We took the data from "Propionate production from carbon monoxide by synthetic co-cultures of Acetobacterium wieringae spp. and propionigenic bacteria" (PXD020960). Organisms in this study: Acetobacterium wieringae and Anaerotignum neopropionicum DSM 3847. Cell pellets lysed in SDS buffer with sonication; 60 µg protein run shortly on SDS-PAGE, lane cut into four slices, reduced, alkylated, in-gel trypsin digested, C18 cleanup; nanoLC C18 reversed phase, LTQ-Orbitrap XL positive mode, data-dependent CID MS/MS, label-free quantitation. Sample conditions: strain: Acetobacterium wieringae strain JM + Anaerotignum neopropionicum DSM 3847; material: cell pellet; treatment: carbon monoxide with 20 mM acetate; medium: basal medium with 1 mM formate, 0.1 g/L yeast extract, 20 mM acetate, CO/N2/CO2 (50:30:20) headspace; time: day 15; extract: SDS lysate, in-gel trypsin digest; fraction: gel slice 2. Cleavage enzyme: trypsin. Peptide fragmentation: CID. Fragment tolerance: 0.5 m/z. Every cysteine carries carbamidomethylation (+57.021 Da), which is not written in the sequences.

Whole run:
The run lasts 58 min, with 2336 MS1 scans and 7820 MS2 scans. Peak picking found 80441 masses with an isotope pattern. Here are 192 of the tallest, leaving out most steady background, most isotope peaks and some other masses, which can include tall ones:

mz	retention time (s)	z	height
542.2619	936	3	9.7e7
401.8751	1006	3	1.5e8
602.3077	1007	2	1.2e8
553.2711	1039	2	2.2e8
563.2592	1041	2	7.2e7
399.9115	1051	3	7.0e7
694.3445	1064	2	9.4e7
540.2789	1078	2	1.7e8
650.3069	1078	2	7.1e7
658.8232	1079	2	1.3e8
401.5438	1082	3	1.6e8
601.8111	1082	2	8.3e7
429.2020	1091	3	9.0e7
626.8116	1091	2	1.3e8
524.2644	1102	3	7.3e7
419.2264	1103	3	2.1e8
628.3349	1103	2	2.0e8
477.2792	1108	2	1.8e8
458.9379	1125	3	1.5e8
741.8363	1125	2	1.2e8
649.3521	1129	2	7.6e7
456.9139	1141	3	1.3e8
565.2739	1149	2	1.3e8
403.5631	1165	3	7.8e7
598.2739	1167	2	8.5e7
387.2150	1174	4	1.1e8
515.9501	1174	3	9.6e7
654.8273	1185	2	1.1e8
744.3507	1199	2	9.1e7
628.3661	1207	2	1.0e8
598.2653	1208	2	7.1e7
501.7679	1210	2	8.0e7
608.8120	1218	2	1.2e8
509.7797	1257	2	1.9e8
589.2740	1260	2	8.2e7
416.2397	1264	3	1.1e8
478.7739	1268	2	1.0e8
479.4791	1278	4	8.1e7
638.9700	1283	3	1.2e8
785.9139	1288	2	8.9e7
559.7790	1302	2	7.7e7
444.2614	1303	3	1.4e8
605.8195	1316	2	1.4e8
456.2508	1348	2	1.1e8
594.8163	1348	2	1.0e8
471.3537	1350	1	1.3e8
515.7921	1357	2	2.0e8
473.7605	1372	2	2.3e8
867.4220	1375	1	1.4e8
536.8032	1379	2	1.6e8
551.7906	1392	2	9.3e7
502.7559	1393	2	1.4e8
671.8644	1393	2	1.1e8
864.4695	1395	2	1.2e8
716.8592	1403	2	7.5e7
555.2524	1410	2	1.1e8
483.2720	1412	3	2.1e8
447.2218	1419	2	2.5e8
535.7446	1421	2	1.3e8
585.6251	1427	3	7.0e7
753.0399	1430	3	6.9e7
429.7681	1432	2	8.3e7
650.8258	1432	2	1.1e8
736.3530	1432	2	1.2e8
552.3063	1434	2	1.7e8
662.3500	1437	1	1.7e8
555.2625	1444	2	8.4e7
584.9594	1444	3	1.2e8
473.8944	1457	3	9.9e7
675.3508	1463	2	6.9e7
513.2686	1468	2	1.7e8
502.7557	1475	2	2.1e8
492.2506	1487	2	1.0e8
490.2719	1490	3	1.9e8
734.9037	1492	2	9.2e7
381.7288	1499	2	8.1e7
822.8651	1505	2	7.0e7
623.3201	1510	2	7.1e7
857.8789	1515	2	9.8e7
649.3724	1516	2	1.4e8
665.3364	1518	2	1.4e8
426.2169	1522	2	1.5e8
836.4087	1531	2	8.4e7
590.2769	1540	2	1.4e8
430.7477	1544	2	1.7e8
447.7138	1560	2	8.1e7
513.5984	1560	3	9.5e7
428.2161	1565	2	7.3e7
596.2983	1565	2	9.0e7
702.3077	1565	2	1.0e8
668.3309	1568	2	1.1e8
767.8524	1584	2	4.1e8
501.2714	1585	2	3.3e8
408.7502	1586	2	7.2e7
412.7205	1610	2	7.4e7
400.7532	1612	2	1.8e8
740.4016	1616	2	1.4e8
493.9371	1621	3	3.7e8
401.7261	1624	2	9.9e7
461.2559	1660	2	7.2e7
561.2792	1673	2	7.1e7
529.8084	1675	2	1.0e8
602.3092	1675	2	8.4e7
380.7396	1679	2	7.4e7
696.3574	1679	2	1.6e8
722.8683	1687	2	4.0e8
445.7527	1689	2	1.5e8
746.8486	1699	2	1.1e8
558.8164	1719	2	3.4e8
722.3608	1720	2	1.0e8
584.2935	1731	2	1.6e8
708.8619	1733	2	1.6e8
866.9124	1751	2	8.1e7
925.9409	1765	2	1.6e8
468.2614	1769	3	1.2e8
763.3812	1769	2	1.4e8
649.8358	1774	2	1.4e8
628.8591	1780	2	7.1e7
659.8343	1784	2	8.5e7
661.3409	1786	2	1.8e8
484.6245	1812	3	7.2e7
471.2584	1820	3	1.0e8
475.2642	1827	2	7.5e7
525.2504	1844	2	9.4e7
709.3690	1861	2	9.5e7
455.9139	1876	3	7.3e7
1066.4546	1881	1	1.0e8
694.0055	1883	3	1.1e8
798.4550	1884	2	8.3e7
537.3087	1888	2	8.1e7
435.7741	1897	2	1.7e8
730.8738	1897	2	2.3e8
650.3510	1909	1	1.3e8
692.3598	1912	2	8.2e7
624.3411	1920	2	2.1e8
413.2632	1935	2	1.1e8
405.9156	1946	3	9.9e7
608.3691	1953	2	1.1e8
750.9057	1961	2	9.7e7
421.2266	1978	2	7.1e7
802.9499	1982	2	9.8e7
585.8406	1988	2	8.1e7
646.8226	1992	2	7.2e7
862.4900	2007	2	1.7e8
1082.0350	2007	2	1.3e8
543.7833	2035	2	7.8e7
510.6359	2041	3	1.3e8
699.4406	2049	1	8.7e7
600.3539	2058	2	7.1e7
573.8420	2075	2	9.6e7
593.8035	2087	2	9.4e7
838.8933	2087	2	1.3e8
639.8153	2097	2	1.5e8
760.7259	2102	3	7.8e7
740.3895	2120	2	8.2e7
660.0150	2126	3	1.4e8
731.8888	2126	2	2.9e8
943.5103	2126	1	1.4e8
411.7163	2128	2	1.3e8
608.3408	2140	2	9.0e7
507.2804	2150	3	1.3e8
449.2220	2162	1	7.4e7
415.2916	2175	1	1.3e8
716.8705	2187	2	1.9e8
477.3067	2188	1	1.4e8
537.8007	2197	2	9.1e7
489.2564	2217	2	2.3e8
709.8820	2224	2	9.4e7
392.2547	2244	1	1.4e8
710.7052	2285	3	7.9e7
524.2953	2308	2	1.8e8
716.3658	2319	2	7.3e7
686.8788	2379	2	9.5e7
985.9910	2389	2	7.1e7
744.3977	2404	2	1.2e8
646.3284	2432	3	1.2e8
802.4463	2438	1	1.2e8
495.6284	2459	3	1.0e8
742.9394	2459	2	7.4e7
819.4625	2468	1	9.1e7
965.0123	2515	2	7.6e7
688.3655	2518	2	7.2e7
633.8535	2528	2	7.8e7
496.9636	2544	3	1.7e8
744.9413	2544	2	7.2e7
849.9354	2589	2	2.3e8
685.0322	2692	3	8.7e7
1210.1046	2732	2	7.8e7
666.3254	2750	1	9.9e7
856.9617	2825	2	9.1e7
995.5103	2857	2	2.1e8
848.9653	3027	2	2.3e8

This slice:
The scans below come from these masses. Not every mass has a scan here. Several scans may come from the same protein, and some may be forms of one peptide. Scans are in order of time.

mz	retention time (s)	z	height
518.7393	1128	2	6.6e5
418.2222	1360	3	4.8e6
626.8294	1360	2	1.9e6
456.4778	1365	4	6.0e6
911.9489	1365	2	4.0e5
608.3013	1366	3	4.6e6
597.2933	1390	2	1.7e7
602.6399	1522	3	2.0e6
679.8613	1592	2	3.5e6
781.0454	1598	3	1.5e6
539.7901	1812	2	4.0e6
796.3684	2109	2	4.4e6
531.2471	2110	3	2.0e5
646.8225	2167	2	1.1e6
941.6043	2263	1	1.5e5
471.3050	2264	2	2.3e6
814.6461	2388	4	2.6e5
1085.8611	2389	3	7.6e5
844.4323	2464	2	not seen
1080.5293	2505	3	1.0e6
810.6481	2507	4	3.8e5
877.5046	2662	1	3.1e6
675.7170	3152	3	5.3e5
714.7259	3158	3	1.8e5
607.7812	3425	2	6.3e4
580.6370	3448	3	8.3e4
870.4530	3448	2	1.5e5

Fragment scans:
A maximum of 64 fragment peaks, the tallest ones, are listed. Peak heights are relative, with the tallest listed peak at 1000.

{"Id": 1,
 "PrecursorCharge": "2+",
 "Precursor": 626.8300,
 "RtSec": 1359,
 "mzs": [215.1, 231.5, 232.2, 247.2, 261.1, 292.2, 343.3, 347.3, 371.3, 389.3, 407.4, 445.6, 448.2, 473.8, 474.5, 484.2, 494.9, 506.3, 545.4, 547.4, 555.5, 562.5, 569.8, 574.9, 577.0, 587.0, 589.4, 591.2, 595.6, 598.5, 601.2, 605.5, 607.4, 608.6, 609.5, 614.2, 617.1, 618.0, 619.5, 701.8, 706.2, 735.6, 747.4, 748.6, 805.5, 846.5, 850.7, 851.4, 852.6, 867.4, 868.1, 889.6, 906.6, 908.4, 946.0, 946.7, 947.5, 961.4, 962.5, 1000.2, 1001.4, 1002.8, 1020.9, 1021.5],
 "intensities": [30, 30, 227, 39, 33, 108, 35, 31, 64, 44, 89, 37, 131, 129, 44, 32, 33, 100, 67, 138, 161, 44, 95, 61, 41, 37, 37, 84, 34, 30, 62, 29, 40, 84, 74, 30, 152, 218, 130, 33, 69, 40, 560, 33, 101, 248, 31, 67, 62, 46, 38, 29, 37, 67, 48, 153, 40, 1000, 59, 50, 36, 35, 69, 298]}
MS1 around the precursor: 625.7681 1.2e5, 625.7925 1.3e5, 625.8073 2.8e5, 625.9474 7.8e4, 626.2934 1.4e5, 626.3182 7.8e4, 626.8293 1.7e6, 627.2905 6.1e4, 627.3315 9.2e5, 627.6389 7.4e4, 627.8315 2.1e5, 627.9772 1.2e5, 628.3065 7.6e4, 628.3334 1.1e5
Peaks accounted for: 232.2: y2 | 347.3: y3 | 448.2: y4 | 547.4: y5 | 747.4: y7 | 846.5: y8 | 961.4: y9 | 292.2: b2 | 407.4: b3 | 506.3: b4 | 619.5: b5 | 805.5: b7 | 906.6: b8 | 1021.5: b9 | 215.1: y2-NH3 | 389.3: b3-H2O | 889.6: b8-NH3 | 618.0: precursor-H2O++ | 748.6: y7 iso1 | 962.5: y9 iso1
Plausible peptides:
1. YKDVLSVTDGR | 0.99
Source protein: Small ribosomal subunit protein uS4 (rpsD, A0A136WCV2, Anaerotignum neopropionicum)

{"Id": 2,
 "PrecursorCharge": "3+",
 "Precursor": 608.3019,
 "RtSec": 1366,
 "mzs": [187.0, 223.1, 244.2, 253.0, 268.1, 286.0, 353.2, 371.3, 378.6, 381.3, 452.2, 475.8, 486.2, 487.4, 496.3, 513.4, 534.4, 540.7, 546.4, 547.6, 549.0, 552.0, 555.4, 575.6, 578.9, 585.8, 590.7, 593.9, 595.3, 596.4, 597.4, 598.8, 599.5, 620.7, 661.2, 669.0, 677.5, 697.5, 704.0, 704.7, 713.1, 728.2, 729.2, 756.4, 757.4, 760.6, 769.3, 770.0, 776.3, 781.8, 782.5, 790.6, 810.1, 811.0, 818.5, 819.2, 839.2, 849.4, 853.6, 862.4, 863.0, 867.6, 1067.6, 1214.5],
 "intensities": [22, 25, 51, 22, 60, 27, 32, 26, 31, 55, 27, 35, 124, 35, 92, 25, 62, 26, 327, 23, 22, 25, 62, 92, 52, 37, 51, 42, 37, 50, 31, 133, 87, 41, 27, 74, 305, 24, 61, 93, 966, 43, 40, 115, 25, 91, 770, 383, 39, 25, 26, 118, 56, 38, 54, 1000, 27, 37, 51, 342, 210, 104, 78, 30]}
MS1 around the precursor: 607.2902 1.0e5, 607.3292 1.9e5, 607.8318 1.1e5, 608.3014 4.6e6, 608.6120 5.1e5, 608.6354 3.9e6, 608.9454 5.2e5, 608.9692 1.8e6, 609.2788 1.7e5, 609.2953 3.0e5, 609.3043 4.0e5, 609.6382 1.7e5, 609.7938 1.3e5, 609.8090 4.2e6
Peaks accounted for: 244.2: y2 | 496.3: y4 | 756.4: y6 | 552.0: y9++ | 677.5: y11++ | 713.1: y12++ | 769.3: y13++ | 819.2: y14++ | 546.4: y14+++ | 862.4: y15++ | 575.6: y15+++ | 187.0: b2 | 1067.6: b10 | 534.4: b10++ | 1214.5: b11 | 790.6: b14++ | 867.6: y7-H2O | 760.6: y13-H2O++ | 268.1: b3-H2O | 598.8: b11-H2O++ | 757.4: y6 iso1
Plausible peptides:
1. VSVLANHCGEFIDHPK | 0.99
Source protein: Nickel-dependent lactate racemase (larA, A0A5D0WI55, Acetobacterium wieringae)

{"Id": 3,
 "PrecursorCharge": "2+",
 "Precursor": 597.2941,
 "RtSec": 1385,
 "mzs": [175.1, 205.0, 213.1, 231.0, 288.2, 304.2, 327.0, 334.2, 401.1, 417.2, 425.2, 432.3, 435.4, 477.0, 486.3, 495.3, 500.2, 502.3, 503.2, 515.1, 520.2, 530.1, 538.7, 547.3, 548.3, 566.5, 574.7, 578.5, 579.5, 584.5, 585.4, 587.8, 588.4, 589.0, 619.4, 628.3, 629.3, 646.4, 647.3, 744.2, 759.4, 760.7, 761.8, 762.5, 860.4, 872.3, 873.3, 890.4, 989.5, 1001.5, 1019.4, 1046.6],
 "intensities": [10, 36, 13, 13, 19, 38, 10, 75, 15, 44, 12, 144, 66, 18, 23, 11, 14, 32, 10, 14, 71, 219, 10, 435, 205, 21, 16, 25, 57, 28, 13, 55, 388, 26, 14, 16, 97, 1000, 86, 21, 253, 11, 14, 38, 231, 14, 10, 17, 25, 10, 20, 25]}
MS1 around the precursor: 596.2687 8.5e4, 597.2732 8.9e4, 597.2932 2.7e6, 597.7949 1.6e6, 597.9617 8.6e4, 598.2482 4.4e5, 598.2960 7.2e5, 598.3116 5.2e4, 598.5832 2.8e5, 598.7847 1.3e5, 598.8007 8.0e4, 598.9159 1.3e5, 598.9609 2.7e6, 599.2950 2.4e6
Peaks accounted for: 304.2: y2 | 432.3: y3 | 547.3: y4 | 646.4: y5 | 759.4: y6 | 860.4: y7 | 989.5: y8 | 1046.6: y9 | 205.0: b2 | 334.2: b3 | 435.4: b4 | 762.5: b7 | 486.3: y8-H2O++ | 417.2: b4-H2O | 629.3: b6-H2O or y5-NH3 | 588.4: precursor-H2O++ | 647.3: y5 iso1
Plausible peptides:
1. FGETIVDQER | 0.99
Source protein: Nickel-dependent lactate racemase (larA, A0A5D0WI55, Acetobacterium wieringae)

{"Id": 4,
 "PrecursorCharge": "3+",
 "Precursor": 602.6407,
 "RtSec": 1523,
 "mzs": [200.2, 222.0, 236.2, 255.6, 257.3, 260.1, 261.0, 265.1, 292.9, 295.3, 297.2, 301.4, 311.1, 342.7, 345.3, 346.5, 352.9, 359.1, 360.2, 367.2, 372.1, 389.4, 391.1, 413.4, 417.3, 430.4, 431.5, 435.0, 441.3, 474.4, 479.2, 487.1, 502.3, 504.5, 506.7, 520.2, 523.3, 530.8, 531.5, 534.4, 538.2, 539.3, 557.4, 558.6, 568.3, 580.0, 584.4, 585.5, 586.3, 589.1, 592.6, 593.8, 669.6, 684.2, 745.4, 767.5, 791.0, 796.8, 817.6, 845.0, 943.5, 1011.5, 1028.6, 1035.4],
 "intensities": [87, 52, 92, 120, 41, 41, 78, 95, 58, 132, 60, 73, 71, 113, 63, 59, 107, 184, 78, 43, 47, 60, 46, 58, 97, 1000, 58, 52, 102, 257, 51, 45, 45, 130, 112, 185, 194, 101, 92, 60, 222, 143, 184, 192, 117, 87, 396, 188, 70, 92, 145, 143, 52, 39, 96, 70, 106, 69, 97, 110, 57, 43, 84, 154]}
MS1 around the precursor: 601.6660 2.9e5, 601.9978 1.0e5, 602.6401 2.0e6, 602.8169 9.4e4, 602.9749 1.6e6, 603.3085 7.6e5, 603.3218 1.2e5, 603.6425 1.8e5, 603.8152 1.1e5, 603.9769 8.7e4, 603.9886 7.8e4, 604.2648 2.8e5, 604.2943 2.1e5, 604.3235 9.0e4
Peaks accounted for: nothing assigned
Plausible peptides: unidentified

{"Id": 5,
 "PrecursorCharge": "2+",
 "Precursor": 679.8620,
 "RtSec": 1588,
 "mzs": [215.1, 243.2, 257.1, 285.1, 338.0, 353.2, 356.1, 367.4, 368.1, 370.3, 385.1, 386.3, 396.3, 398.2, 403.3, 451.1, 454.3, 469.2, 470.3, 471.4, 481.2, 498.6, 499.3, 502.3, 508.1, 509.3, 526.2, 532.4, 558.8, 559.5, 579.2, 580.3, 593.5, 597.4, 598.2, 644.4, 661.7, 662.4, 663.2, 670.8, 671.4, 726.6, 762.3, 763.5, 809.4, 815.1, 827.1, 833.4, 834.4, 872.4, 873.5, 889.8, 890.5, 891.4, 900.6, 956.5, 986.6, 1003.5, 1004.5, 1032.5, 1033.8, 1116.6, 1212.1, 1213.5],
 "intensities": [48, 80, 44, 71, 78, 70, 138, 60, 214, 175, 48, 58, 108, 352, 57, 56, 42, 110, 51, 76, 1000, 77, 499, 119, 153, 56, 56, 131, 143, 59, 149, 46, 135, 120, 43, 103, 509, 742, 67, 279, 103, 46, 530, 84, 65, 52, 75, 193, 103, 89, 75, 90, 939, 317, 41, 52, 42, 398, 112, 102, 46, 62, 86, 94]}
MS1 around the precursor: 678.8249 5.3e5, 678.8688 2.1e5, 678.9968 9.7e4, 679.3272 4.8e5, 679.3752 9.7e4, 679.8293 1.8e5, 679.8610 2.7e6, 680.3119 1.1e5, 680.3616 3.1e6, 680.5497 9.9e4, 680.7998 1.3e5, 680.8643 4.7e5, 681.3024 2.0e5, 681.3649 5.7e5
Peaks accounted for: 403.3: y3 | 532.4: y4 | 661.7: y5 | 762.3: y6 | 833.4: y7 | 890.5: y8 | 1003.5: y9 | 502.3: y9++ | 1116.6: y10 | 558.8: y10++ | 243.2: b2 | 356.1: b3 | 469.2: b4 | 526.2: b5 | 597.4: b6 | 956.5: b9 | 257.1: y2-H2O | 385.1: y3-H2O | 386.3: y3-NH3 | 644.4: y5-NH3 | 872.4: y8-H2O | 986.6: y9-NH3 | 809.4: b8-H2O | 215.1: a2 | 670.8: precursor-H2O++ | 763.5: y6 iso1 | 834.4: y7 iso1 | 891.4: y8 iso1 | 1004.5: y9 iso1
Plausible peptides:
1. ELLLGATEEQQK | 0.99
Source protein: Aminopeptidase 2 (CLNEO_05580, A0A136WIT3, Anaerotignum neopropionicum)

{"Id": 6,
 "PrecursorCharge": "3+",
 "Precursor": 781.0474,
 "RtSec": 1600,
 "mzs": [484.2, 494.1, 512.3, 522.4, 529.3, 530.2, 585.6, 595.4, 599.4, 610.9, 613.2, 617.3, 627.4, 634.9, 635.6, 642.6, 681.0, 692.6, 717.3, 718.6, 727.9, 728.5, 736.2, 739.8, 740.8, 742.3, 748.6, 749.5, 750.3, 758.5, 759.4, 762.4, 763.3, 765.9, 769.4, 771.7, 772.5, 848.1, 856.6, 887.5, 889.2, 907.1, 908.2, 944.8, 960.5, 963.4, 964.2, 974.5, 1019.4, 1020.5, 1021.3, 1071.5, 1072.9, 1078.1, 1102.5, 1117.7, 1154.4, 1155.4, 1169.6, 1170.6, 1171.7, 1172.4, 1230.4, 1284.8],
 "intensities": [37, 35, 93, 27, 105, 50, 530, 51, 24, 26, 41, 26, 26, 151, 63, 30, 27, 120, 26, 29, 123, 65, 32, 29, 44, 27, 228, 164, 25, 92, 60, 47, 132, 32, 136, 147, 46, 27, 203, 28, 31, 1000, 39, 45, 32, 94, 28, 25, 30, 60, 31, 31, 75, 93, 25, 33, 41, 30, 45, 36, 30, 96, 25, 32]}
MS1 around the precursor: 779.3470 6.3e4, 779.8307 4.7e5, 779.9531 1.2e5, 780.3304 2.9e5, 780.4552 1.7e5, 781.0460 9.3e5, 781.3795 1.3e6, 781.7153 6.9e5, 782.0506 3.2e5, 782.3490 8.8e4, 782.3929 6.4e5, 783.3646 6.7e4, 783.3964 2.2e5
Peaks accounted for: 758.5: y6 | 1169.6: y10 | 585.6: y10++ | 634.9: y11++ | 692.6: y12++ | 727.9: y13++ | 856.6: y15++ | 907.1: y16++ | 1078.1: y19++ | 529.3: b5 | 887.5: b8 | 1172.4: b11 | 627.4: y5-H2O | 512.3: b5-NH3 or y4-H2O | 963.4: b18++ or y17++ | 1170.6: y10 iso1
Plausible peptides:
1. GEDNITEQADVPGEKLDLQNR | 0.99
Source protein: Aminopeptidase 2 (CLNEO_05580, A0A136WIT3, Anaerotignum neopropionicum)

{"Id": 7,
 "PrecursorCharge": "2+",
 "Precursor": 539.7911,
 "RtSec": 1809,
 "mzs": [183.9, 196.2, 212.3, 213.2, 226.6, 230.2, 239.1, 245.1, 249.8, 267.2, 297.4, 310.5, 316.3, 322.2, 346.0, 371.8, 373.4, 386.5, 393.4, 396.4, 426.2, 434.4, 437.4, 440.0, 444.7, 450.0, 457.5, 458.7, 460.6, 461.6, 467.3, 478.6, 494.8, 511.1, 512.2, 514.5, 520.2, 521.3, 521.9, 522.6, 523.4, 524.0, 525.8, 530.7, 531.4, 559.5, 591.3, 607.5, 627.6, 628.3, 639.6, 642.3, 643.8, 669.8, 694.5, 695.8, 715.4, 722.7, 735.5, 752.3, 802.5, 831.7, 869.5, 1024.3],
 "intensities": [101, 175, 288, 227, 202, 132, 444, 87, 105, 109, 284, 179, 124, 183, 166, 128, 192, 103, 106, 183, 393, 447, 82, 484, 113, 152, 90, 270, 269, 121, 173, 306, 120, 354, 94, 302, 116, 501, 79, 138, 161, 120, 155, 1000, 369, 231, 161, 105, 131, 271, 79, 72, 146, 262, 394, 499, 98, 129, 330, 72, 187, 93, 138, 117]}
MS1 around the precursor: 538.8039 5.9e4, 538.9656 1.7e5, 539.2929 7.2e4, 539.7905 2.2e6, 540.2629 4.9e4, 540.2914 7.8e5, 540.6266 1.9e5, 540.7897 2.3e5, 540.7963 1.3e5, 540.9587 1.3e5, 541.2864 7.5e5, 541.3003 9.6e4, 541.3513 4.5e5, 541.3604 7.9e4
Peaks accounted for: 460.6: y4 | 559.5: y5 | 245.1: b2 | 316.3: b3 | 520.2: b5 | 373.4: y3 or b4 | 530.7: precursor-H2O++
Plausible peptides:
1. MLAGFVSTPR | 0.40
Source protein: Nickel-dependent lactate racemase (larA, A0A5D0WI55, Acetobacterium wieringae), if the peptide is right

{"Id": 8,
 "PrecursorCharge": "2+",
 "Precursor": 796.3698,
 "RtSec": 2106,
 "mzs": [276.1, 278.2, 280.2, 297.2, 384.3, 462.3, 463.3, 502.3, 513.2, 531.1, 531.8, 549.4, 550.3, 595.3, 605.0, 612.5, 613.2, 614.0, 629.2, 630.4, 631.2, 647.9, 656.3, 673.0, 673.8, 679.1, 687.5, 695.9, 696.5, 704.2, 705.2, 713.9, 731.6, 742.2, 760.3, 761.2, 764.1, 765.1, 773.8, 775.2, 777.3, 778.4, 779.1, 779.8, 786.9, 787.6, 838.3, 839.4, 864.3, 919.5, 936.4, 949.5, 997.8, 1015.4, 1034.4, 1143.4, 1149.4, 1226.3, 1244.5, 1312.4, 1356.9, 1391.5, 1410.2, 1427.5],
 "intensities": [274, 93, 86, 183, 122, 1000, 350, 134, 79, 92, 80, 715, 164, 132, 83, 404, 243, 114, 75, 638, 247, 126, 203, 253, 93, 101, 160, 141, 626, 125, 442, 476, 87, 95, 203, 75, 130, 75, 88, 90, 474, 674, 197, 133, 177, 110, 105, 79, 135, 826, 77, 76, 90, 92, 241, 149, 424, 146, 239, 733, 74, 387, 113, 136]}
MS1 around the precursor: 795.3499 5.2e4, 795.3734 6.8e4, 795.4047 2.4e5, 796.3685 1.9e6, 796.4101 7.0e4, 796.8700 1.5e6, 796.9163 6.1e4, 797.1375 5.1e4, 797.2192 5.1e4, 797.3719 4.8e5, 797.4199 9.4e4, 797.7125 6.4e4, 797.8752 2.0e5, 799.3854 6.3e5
Peaks accounted for: 280.2: y2 | 673.0: y5 | 1015.4: y8 | 1143.4: y9 | 1244.5: y10 | 1391.5: y11 | 696.5: y11++ | 919.5: b8 | 1034.4: b9 | 1149.4: b10 | 1312.4: b11 | 713.9: b12++ | 1226.3: y10-H2O | 673.8: y5 iso1
Plausible peptides:
1. TVFTKDNIDDYNF | 0.99
Source protein: Autoinducer 2-binding protein LsrB (lsrB_2, A0A136WIS0, Anaerotignum neopropionicum)

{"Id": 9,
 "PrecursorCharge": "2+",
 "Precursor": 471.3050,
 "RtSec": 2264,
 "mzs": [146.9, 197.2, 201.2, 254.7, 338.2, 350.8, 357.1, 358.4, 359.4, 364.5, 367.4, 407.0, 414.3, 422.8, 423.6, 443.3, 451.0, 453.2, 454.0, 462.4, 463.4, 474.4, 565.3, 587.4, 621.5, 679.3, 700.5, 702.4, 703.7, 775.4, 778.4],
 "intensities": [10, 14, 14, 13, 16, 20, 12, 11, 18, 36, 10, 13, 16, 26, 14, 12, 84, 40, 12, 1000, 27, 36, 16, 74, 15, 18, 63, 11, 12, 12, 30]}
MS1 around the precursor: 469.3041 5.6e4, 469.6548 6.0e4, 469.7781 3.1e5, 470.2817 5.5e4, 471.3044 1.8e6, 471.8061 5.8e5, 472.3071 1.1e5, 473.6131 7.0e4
Peaks accounted for: 474.4: y4 | 587.4: y5 | 700.5: y6 | 350.8: y6++ | 451.0: b4-NH3 | 778.4: b7-NH3 | 462.4: precursor-H2O++
Plausible peptides:
1. QILIDLVK | 0.99
Source protein: Ldh family oxidoreductase (FXB42_14035, A0A5D0WJB7, Acetobacterium wieringae)

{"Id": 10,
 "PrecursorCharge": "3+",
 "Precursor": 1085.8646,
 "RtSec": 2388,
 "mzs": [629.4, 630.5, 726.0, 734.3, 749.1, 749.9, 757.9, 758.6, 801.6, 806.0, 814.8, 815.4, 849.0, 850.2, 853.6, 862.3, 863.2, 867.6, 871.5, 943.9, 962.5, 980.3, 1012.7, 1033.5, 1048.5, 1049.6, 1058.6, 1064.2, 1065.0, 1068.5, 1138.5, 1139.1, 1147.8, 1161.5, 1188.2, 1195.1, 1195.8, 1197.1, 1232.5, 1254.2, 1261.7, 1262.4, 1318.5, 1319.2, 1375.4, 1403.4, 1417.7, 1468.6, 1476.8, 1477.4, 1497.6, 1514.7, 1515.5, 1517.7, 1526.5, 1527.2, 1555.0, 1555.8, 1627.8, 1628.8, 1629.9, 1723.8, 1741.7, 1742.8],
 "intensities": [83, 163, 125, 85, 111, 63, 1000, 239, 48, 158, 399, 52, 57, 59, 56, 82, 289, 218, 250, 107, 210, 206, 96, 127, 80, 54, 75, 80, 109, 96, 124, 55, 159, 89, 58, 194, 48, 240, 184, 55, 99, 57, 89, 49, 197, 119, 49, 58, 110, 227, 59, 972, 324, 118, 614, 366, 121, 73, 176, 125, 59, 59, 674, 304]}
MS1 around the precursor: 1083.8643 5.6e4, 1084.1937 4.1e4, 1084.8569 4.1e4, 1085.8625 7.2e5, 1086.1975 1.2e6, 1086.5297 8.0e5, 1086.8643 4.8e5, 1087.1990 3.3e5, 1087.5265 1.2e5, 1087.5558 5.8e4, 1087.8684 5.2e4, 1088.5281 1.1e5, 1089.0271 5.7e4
Peaks accounted for: 734.3: y7 | 863.2: y8 | 962.5: y9 | 1033.5: y10 | 1161.5: y11 | 1232.5: y12 | 1417.7: y14 | 1514.7: y15 | 757.9: y15++ | 1627.8: y16 | 943.9: y19++ | 1058.6: y21++ | 1195.1: y23++ | 867.6: b8 | 980.3: b9 | 1741.7: b16 | 871.5: b16++ | 1012.7: b19++ | 1048.5: b20++ | 1147.8: b22++ | 1197.1: b23++ | 1261.7: b24++ | 1318.5: b25++ | 1375.4: b26++ | 1403.4: b27++ | 1477.4: b28++ | 1526.5: b29++ | 1555.0: b30++ | 1497.6: y15-NH3 | 1723.8: b16-H2O | 1188.2: b23-H2O++ | 1517.7: b29-H2O++ | 814.8: b15++ or y16++ | 1138.5: y22++ or b22-H2O++ | 1515.5: y15 iso1 | 1628.8: y16 iso1 | 1742.8: b16 iso1
Plausible peptides:
1. THTDIDAIICNDSTALPGQAQAVENLGM[Oxidation]VGK | 0.99
Source protein: Autoinducer 2-binding protein LsrB (lsrB_2, A0A136WIS0, Anaerotignum neopropionicum)

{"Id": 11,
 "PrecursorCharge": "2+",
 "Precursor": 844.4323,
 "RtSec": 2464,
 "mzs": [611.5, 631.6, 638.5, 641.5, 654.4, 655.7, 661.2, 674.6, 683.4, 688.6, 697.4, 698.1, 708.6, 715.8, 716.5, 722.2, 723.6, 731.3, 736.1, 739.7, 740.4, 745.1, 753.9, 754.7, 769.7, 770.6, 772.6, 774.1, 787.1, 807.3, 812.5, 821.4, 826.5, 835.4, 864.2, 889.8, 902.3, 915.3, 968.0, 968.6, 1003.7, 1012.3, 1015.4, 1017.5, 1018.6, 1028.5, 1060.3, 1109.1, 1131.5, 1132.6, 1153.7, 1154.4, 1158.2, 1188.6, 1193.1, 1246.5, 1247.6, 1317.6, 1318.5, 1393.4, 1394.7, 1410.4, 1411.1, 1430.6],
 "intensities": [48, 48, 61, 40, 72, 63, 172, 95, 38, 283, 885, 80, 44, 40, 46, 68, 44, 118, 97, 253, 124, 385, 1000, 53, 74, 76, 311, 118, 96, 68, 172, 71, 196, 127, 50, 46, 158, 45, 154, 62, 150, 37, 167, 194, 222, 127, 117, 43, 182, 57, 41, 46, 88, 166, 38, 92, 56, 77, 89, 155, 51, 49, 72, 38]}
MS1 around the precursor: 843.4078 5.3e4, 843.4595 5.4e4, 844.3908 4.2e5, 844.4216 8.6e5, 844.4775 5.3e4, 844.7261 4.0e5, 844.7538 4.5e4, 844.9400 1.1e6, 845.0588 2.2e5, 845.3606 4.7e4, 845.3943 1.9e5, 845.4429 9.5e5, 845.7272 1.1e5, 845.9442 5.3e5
Peaks accounted for: 807.3: y6 | 1017.5: y8 | 1188.6: y10 | 1317.6: y11 | 1430.6: y12 | 715.8: y12++ | 1018.6: b10 | 1246.5: b12 | 1393.4: b13 | 697.4: b13++ | 753.9: b14++ | 902.3: y7-H2O | 654.4: b7-NH3 | 1131.5: y9 or b11 | 835.4: precursor-H2O++ | 1247.6: b12 iso1
Plausible peptides:
1. TGVIEGNPLHIDM[Oxidation]LY | 0.90
Source protein: Nickel-dependent lactate racemase (larA, A0A5D0WI55, Acetobacterium wieringae)

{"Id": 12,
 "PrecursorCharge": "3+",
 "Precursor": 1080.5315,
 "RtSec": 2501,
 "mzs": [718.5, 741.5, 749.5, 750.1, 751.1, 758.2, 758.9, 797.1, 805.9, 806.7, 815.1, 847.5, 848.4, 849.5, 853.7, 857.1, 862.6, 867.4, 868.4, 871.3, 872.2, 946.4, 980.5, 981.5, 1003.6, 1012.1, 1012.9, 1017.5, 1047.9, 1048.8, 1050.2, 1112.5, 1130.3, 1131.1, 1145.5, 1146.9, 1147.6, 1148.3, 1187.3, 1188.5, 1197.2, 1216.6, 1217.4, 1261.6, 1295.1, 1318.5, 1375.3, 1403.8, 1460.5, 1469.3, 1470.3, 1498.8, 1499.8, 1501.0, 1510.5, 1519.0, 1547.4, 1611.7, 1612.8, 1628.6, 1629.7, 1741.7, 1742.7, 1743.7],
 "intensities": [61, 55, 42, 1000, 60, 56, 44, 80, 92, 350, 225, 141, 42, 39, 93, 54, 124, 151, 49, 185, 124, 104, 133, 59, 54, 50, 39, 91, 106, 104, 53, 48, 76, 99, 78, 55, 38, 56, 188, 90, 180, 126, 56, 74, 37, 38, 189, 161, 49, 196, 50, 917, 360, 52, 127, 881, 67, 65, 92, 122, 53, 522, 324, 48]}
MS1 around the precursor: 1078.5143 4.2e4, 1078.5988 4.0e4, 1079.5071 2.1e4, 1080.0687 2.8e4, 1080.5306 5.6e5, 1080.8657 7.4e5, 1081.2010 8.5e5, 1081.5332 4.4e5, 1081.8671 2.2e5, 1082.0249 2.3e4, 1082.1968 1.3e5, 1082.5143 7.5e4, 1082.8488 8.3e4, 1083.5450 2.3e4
Against scan 10, the neutral mass is about 16.00 Da lighter. Shared peaks include scan 10's b9, b16, b16++, b22++, b23++, b24++, b26++ and b27++. Moved by the same mass, divided by the ion's charge: that scan's b28++ to 1469.3, b29++ to 1519.0, b30++ to 1547.4, y7 to 718.5, y8 to 847.5.
Peaks accounted for: 718.5: y7 | 847.5: y8 | 946.4: y9 | 1017.5: y10 | 1145.5: y11 | 1216.6: y12 | 1498.8: y15 | 750.1: y15++ | 806.7: y16++ | 1187.3: y23++ | 867.4: b8 | 980.5: b9 | 1628.6: b15 | 815.1: b15++ | 1741.7: b16 | 871.3: b16++ | 1047.9: b20++ | 1147.6: b22++ | 1197.2: b23++ | 1261.6: b24++ | 1375.3: b26++ | 1403.8: b27++ | 1469.3: b28++ | 1519.0: b29++ | 1547.4: b30++ | 805.9: b15-H2O++ | 862.6: b16-H2O++ | 1003.6: b19-H2O++ | 1188.5: b23-NH3++ or b23-H2O++ | 848.4: y8 iso1 | 868.4: b8 iso1 | 981.5: b9 iso1 | 1217.4: y12 iso1 | 1499.8: y15 iso1 | 1629.7: b15 iso1 | 1742.7: b16 iso1
Plausible peptides:
1. THTDIDAIICNDSTALPGQAQAVENLGMVGK | 0.99
Source protein: Autoinducer 2-binding protein LsrB (lsrB_2, A0A136WIS0, Anaerotignum neopropionicum)

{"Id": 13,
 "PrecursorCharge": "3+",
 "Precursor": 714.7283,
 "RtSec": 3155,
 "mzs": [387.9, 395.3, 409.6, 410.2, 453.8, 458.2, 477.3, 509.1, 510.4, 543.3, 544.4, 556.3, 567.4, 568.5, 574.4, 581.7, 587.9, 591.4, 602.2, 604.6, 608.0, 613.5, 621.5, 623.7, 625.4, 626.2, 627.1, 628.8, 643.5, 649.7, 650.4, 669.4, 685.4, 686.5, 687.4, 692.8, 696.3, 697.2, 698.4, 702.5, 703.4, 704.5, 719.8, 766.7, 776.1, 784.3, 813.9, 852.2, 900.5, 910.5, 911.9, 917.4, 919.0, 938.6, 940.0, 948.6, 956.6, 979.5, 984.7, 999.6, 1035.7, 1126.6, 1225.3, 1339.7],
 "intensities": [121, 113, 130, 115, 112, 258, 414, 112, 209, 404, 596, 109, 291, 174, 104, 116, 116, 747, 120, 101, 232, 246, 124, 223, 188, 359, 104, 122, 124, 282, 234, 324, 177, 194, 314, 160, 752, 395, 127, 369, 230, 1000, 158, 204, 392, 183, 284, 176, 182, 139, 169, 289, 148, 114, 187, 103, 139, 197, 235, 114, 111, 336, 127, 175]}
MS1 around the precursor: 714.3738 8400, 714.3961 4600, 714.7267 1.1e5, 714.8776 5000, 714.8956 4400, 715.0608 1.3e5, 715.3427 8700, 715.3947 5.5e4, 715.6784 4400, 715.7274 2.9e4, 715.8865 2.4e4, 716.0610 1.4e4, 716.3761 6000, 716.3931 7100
Peaks accounted for: 477.3: y4 | 591.4: y5 | 704.5: y6 | 917.4: y8 | 509.1: y9++ | 852.2: y16++ | 625.4: b7 | 979.5: b11 | 1126.6: b12 | 613.5: b13++ | 1339.7: b14 | 919.0: b19++ | 984.7: b20++ | 686.5: y6-H2O | 999.6: y9-NH3 | 604.6: b13-H2O++
Plausible peptides:
1. VLGGLNAPISGFVNVLNGNMR | 0.90
Source protein: Large ribosomal subunit protein uL10 (rplJ, A0A1F2PFA2, Acetobacterium wieringae)

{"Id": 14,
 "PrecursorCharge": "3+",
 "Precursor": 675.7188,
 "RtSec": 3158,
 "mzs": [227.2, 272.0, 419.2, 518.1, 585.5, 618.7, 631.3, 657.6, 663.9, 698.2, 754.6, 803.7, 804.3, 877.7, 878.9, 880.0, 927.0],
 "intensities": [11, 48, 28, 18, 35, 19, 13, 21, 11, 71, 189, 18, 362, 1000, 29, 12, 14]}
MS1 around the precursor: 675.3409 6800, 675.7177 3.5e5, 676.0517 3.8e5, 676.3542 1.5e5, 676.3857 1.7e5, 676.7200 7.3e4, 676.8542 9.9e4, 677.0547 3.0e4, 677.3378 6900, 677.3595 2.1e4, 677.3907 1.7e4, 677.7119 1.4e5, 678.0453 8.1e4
Peaks accounted for: 698.2: y12++ | 754.6: y13++ | 804.3: y14++ | 877.7: y15++ | 272.0: b3 | 419.2: b4 | 631.3: b6
Plausible peptides:
1. DGVFVLPELEVLNPDKLK | 0.90
Source protein: Aminopeptidase 2 (CLNEO_05580, A0A136WIT3, Anaerotignum neopropionicum)

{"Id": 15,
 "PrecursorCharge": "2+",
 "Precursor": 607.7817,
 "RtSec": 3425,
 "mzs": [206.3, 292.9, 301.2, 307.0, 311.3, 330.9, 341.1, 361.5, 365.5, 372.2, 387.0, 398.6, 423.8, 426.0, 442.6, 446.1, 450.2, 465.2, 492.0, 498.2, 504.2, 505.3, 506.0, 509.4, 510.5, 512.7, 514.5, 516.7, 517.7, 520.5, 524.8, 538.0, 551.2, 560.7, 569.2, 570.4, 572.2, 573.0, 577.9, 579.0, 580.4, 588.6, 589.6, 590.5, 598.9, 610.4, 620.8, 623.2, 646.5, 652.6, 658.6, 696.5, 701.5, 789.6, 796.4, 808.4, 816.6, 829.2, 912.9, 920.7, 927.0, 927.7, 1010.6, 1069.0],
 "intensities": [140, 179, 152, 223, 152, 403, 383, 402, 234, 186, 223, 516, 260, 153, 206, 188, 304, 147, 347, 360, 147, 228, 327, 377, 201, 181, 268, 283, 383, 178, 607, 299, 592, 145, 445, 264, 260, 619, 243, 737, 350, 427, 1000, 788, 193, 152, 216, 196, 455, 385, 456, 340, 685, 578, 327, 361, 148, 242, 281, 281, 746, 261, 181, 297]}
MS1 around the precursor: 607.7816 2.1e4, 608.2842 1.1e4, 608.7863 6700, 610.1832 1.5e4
Peaks accounted for: nothing assigned
Plausible peptides: unknown

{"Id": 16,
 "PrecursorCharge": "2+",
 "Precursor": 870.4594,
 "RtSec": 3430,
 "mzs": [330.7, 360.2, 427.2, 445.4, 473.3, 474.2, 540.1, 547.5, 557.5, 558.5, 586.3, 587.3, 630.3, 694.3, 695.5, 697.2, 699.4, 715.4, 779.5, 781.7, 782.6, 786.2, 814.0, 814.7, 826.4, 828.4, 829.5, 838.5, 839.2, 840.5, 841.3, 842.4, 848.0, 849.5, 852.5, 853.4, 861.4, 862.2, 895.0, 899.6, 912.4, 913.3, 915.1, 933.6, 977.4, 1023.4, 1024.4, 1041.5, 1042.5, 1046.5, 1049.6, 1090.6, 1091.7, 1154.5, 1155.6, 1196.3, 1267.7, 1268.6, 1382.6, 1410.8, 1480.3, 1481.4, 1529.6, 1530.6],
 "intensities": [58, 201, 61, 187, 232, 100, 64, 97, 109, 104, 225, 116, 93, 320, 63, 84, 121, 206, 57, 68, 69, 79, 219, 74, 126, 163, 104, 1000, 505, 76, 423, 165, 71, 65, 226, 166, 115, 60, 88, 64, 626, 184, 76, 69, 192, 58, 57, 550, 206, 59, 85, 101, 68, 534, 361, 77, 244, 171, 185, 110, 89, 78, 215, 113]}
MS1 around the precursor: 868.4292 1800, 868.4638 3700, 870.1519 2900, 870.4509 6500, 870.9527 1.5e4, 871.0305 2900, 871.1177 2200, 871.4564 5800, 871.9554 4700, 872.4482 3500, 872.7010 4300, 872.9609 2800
Peaks accounted for: 694.3: y6 | 841.3: y7 | 912.4: y8 | 1041.5: y9 | 1154.5: y10 | 1267.7: y11 | 1382.6: y12 | 1529.6: y13 | 814.0: y14++ | 473.3: b4 | 586.3: b5 | 699.4: b6 | 828.4: b7 | 899.6: b8 | 1046.5: b9 | 1023.4: y9-H2O | 861.4: precursor-H2O++ | 474.2: b4 iso1 | 587.3: b5 iso1 | 695.5: y6 iso1 | 829.5: b7 iso1 | 842.4: y7 iso1 | 913.3: y8 iso1 | 1042.5: y9 iso1 | 1155.6: y10 iso1 | 1268.6: y11 iso1 | 1530.6: y13 iso1
Plausible peptides:
1. IPFDILEAFM[Oxidation]TDALK | 0.90
Source protein: Ldh family oxidoreductase (FXB42_14035, A0A5D0WJB7, Acetobacterium wieringae)

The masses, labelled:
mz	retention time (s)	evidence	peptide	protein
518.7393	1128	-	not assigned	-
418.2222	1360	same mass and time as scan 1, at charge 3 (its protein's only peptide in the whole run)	YKDVLSVTDGR	rpsD (rests on one peptide)
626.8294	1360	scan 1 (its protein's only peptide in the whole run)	YKDVLSVTDGR	rpsD (rests on one peptide)
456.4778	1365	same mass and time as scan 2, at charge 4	VSVLANHCGEFIDHPK	larA
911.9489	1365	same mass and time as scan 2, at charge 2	VSVLANHCGEFIDHPK	larA
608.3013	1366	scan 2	VSVLANHCGEFIDHPK	larA
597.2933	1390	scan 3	FGETIVDQER	larA
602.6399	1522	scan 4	not assigned	-
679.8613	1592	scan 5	ELLLGATEEQQK	Aminopeptidase 2 (A0A136WIT3)
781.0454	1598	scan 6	GEDNITEQADVPGEKLDLQNR	Aminopeptidase 2 (A0A136WIT3)
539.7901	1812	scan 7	MLAGFVSTPR (only a guess)	larA, if the peptide is right
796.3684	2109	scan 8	TVFTKDNIDDYNF	Autoinducer 2-binding protein LsrB (A0A136WIS0)
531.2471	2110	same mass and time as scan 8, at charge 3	TVFTKDNIDDYNF	Autoinducer 2-binding protein LsrB (A0A136WIS0)
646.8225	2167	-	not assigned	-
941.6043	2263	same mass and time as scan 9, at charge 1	QILIDLVK	Ldh family oxidoreductase (A0A5D0WJB7)
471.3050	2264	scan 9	QILIDLVK	Ldh family oxidoreductase (A0A5D0WJB7)
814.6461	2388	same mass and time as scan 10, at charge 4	THTDIDAIICNDSTALPGQAQAVENLGM[Oxidation]VGK	Autoinducer 2-binding protein LsrB (A0A136WIS0)
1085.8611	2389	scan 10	THTDIDAIICNDSTALPGQAQAVENLGM[Oxidation]VGK	Autoinducer 2-binding protein LsrB (A0A136WIS0)
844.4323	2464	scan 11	TGVIEGNPLHIDM[Oxidation]LY	larA
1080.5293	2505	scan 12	THTDIDAIICNDSTALPGQAQAVENLGMVGK	Autoinducer 2-binding protein LsrB (A0A136WIS0)
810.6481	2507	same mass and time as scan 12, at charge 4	THTDIDAIICNDSTALPGQAQAVENLGMVGK	Autoinducer 2-binding protein LsrB (A0A136WIS0)
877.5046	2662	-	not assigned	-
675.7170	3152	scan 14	DGVFVLPELEVLNPDKLK	Aminopeptidase 2 (A0A136WIT3)
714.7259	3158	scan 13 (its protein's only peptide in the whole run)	VLGGLNAPISGFVNVLNGNMR	rplJ (rests on one peptide)
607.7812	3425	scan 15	not assigned	-
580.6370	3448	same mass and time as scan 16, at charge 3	IPFDILEAFM[Oxidation]TDALK	Ldh family oxidoreductase (A0A5D0WJB7)
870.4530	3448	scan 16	IPFDILEAFM[Oxidation]TDALK	Ldh family oxidoreductase (A0A5D0WJB7)

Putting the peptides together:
- Scans 2, 3 and 11: 3 peptides of Nickel-dependent lactate racemase (larA, A0A5D0WI55, Acetobacterium wieringae). These scans cover residues 119-128, 193-208 and 211-225 of its 423 residues. Scan 7 may belong here too.
- Scans 5, 6 and 14: 3 peptides of Aminopeptidase 2 (CLNEO_05580, A0A136WIT3, Anaerotignum neopropionicum). These scans cover residues 64-75, 96-116 and 354-371 of its 371 residues.
- Scans 8, 10 and 12: 2 peptides of Autoinducer 2-binding protein LsrB (lsrB_2, A0A136WIS0, Anaerotignum neopropionicum). These scans cover residues 233-263 and 353-365 of its 365 residues.
- Scans 9 and 16: 2 peptides of Ldh family oxidoreductase (FXB42_14035, A0A5D0WJB7, Acetobacterium wieringae). These scans cover residues 9-23 and 220-227 of its 372 residues.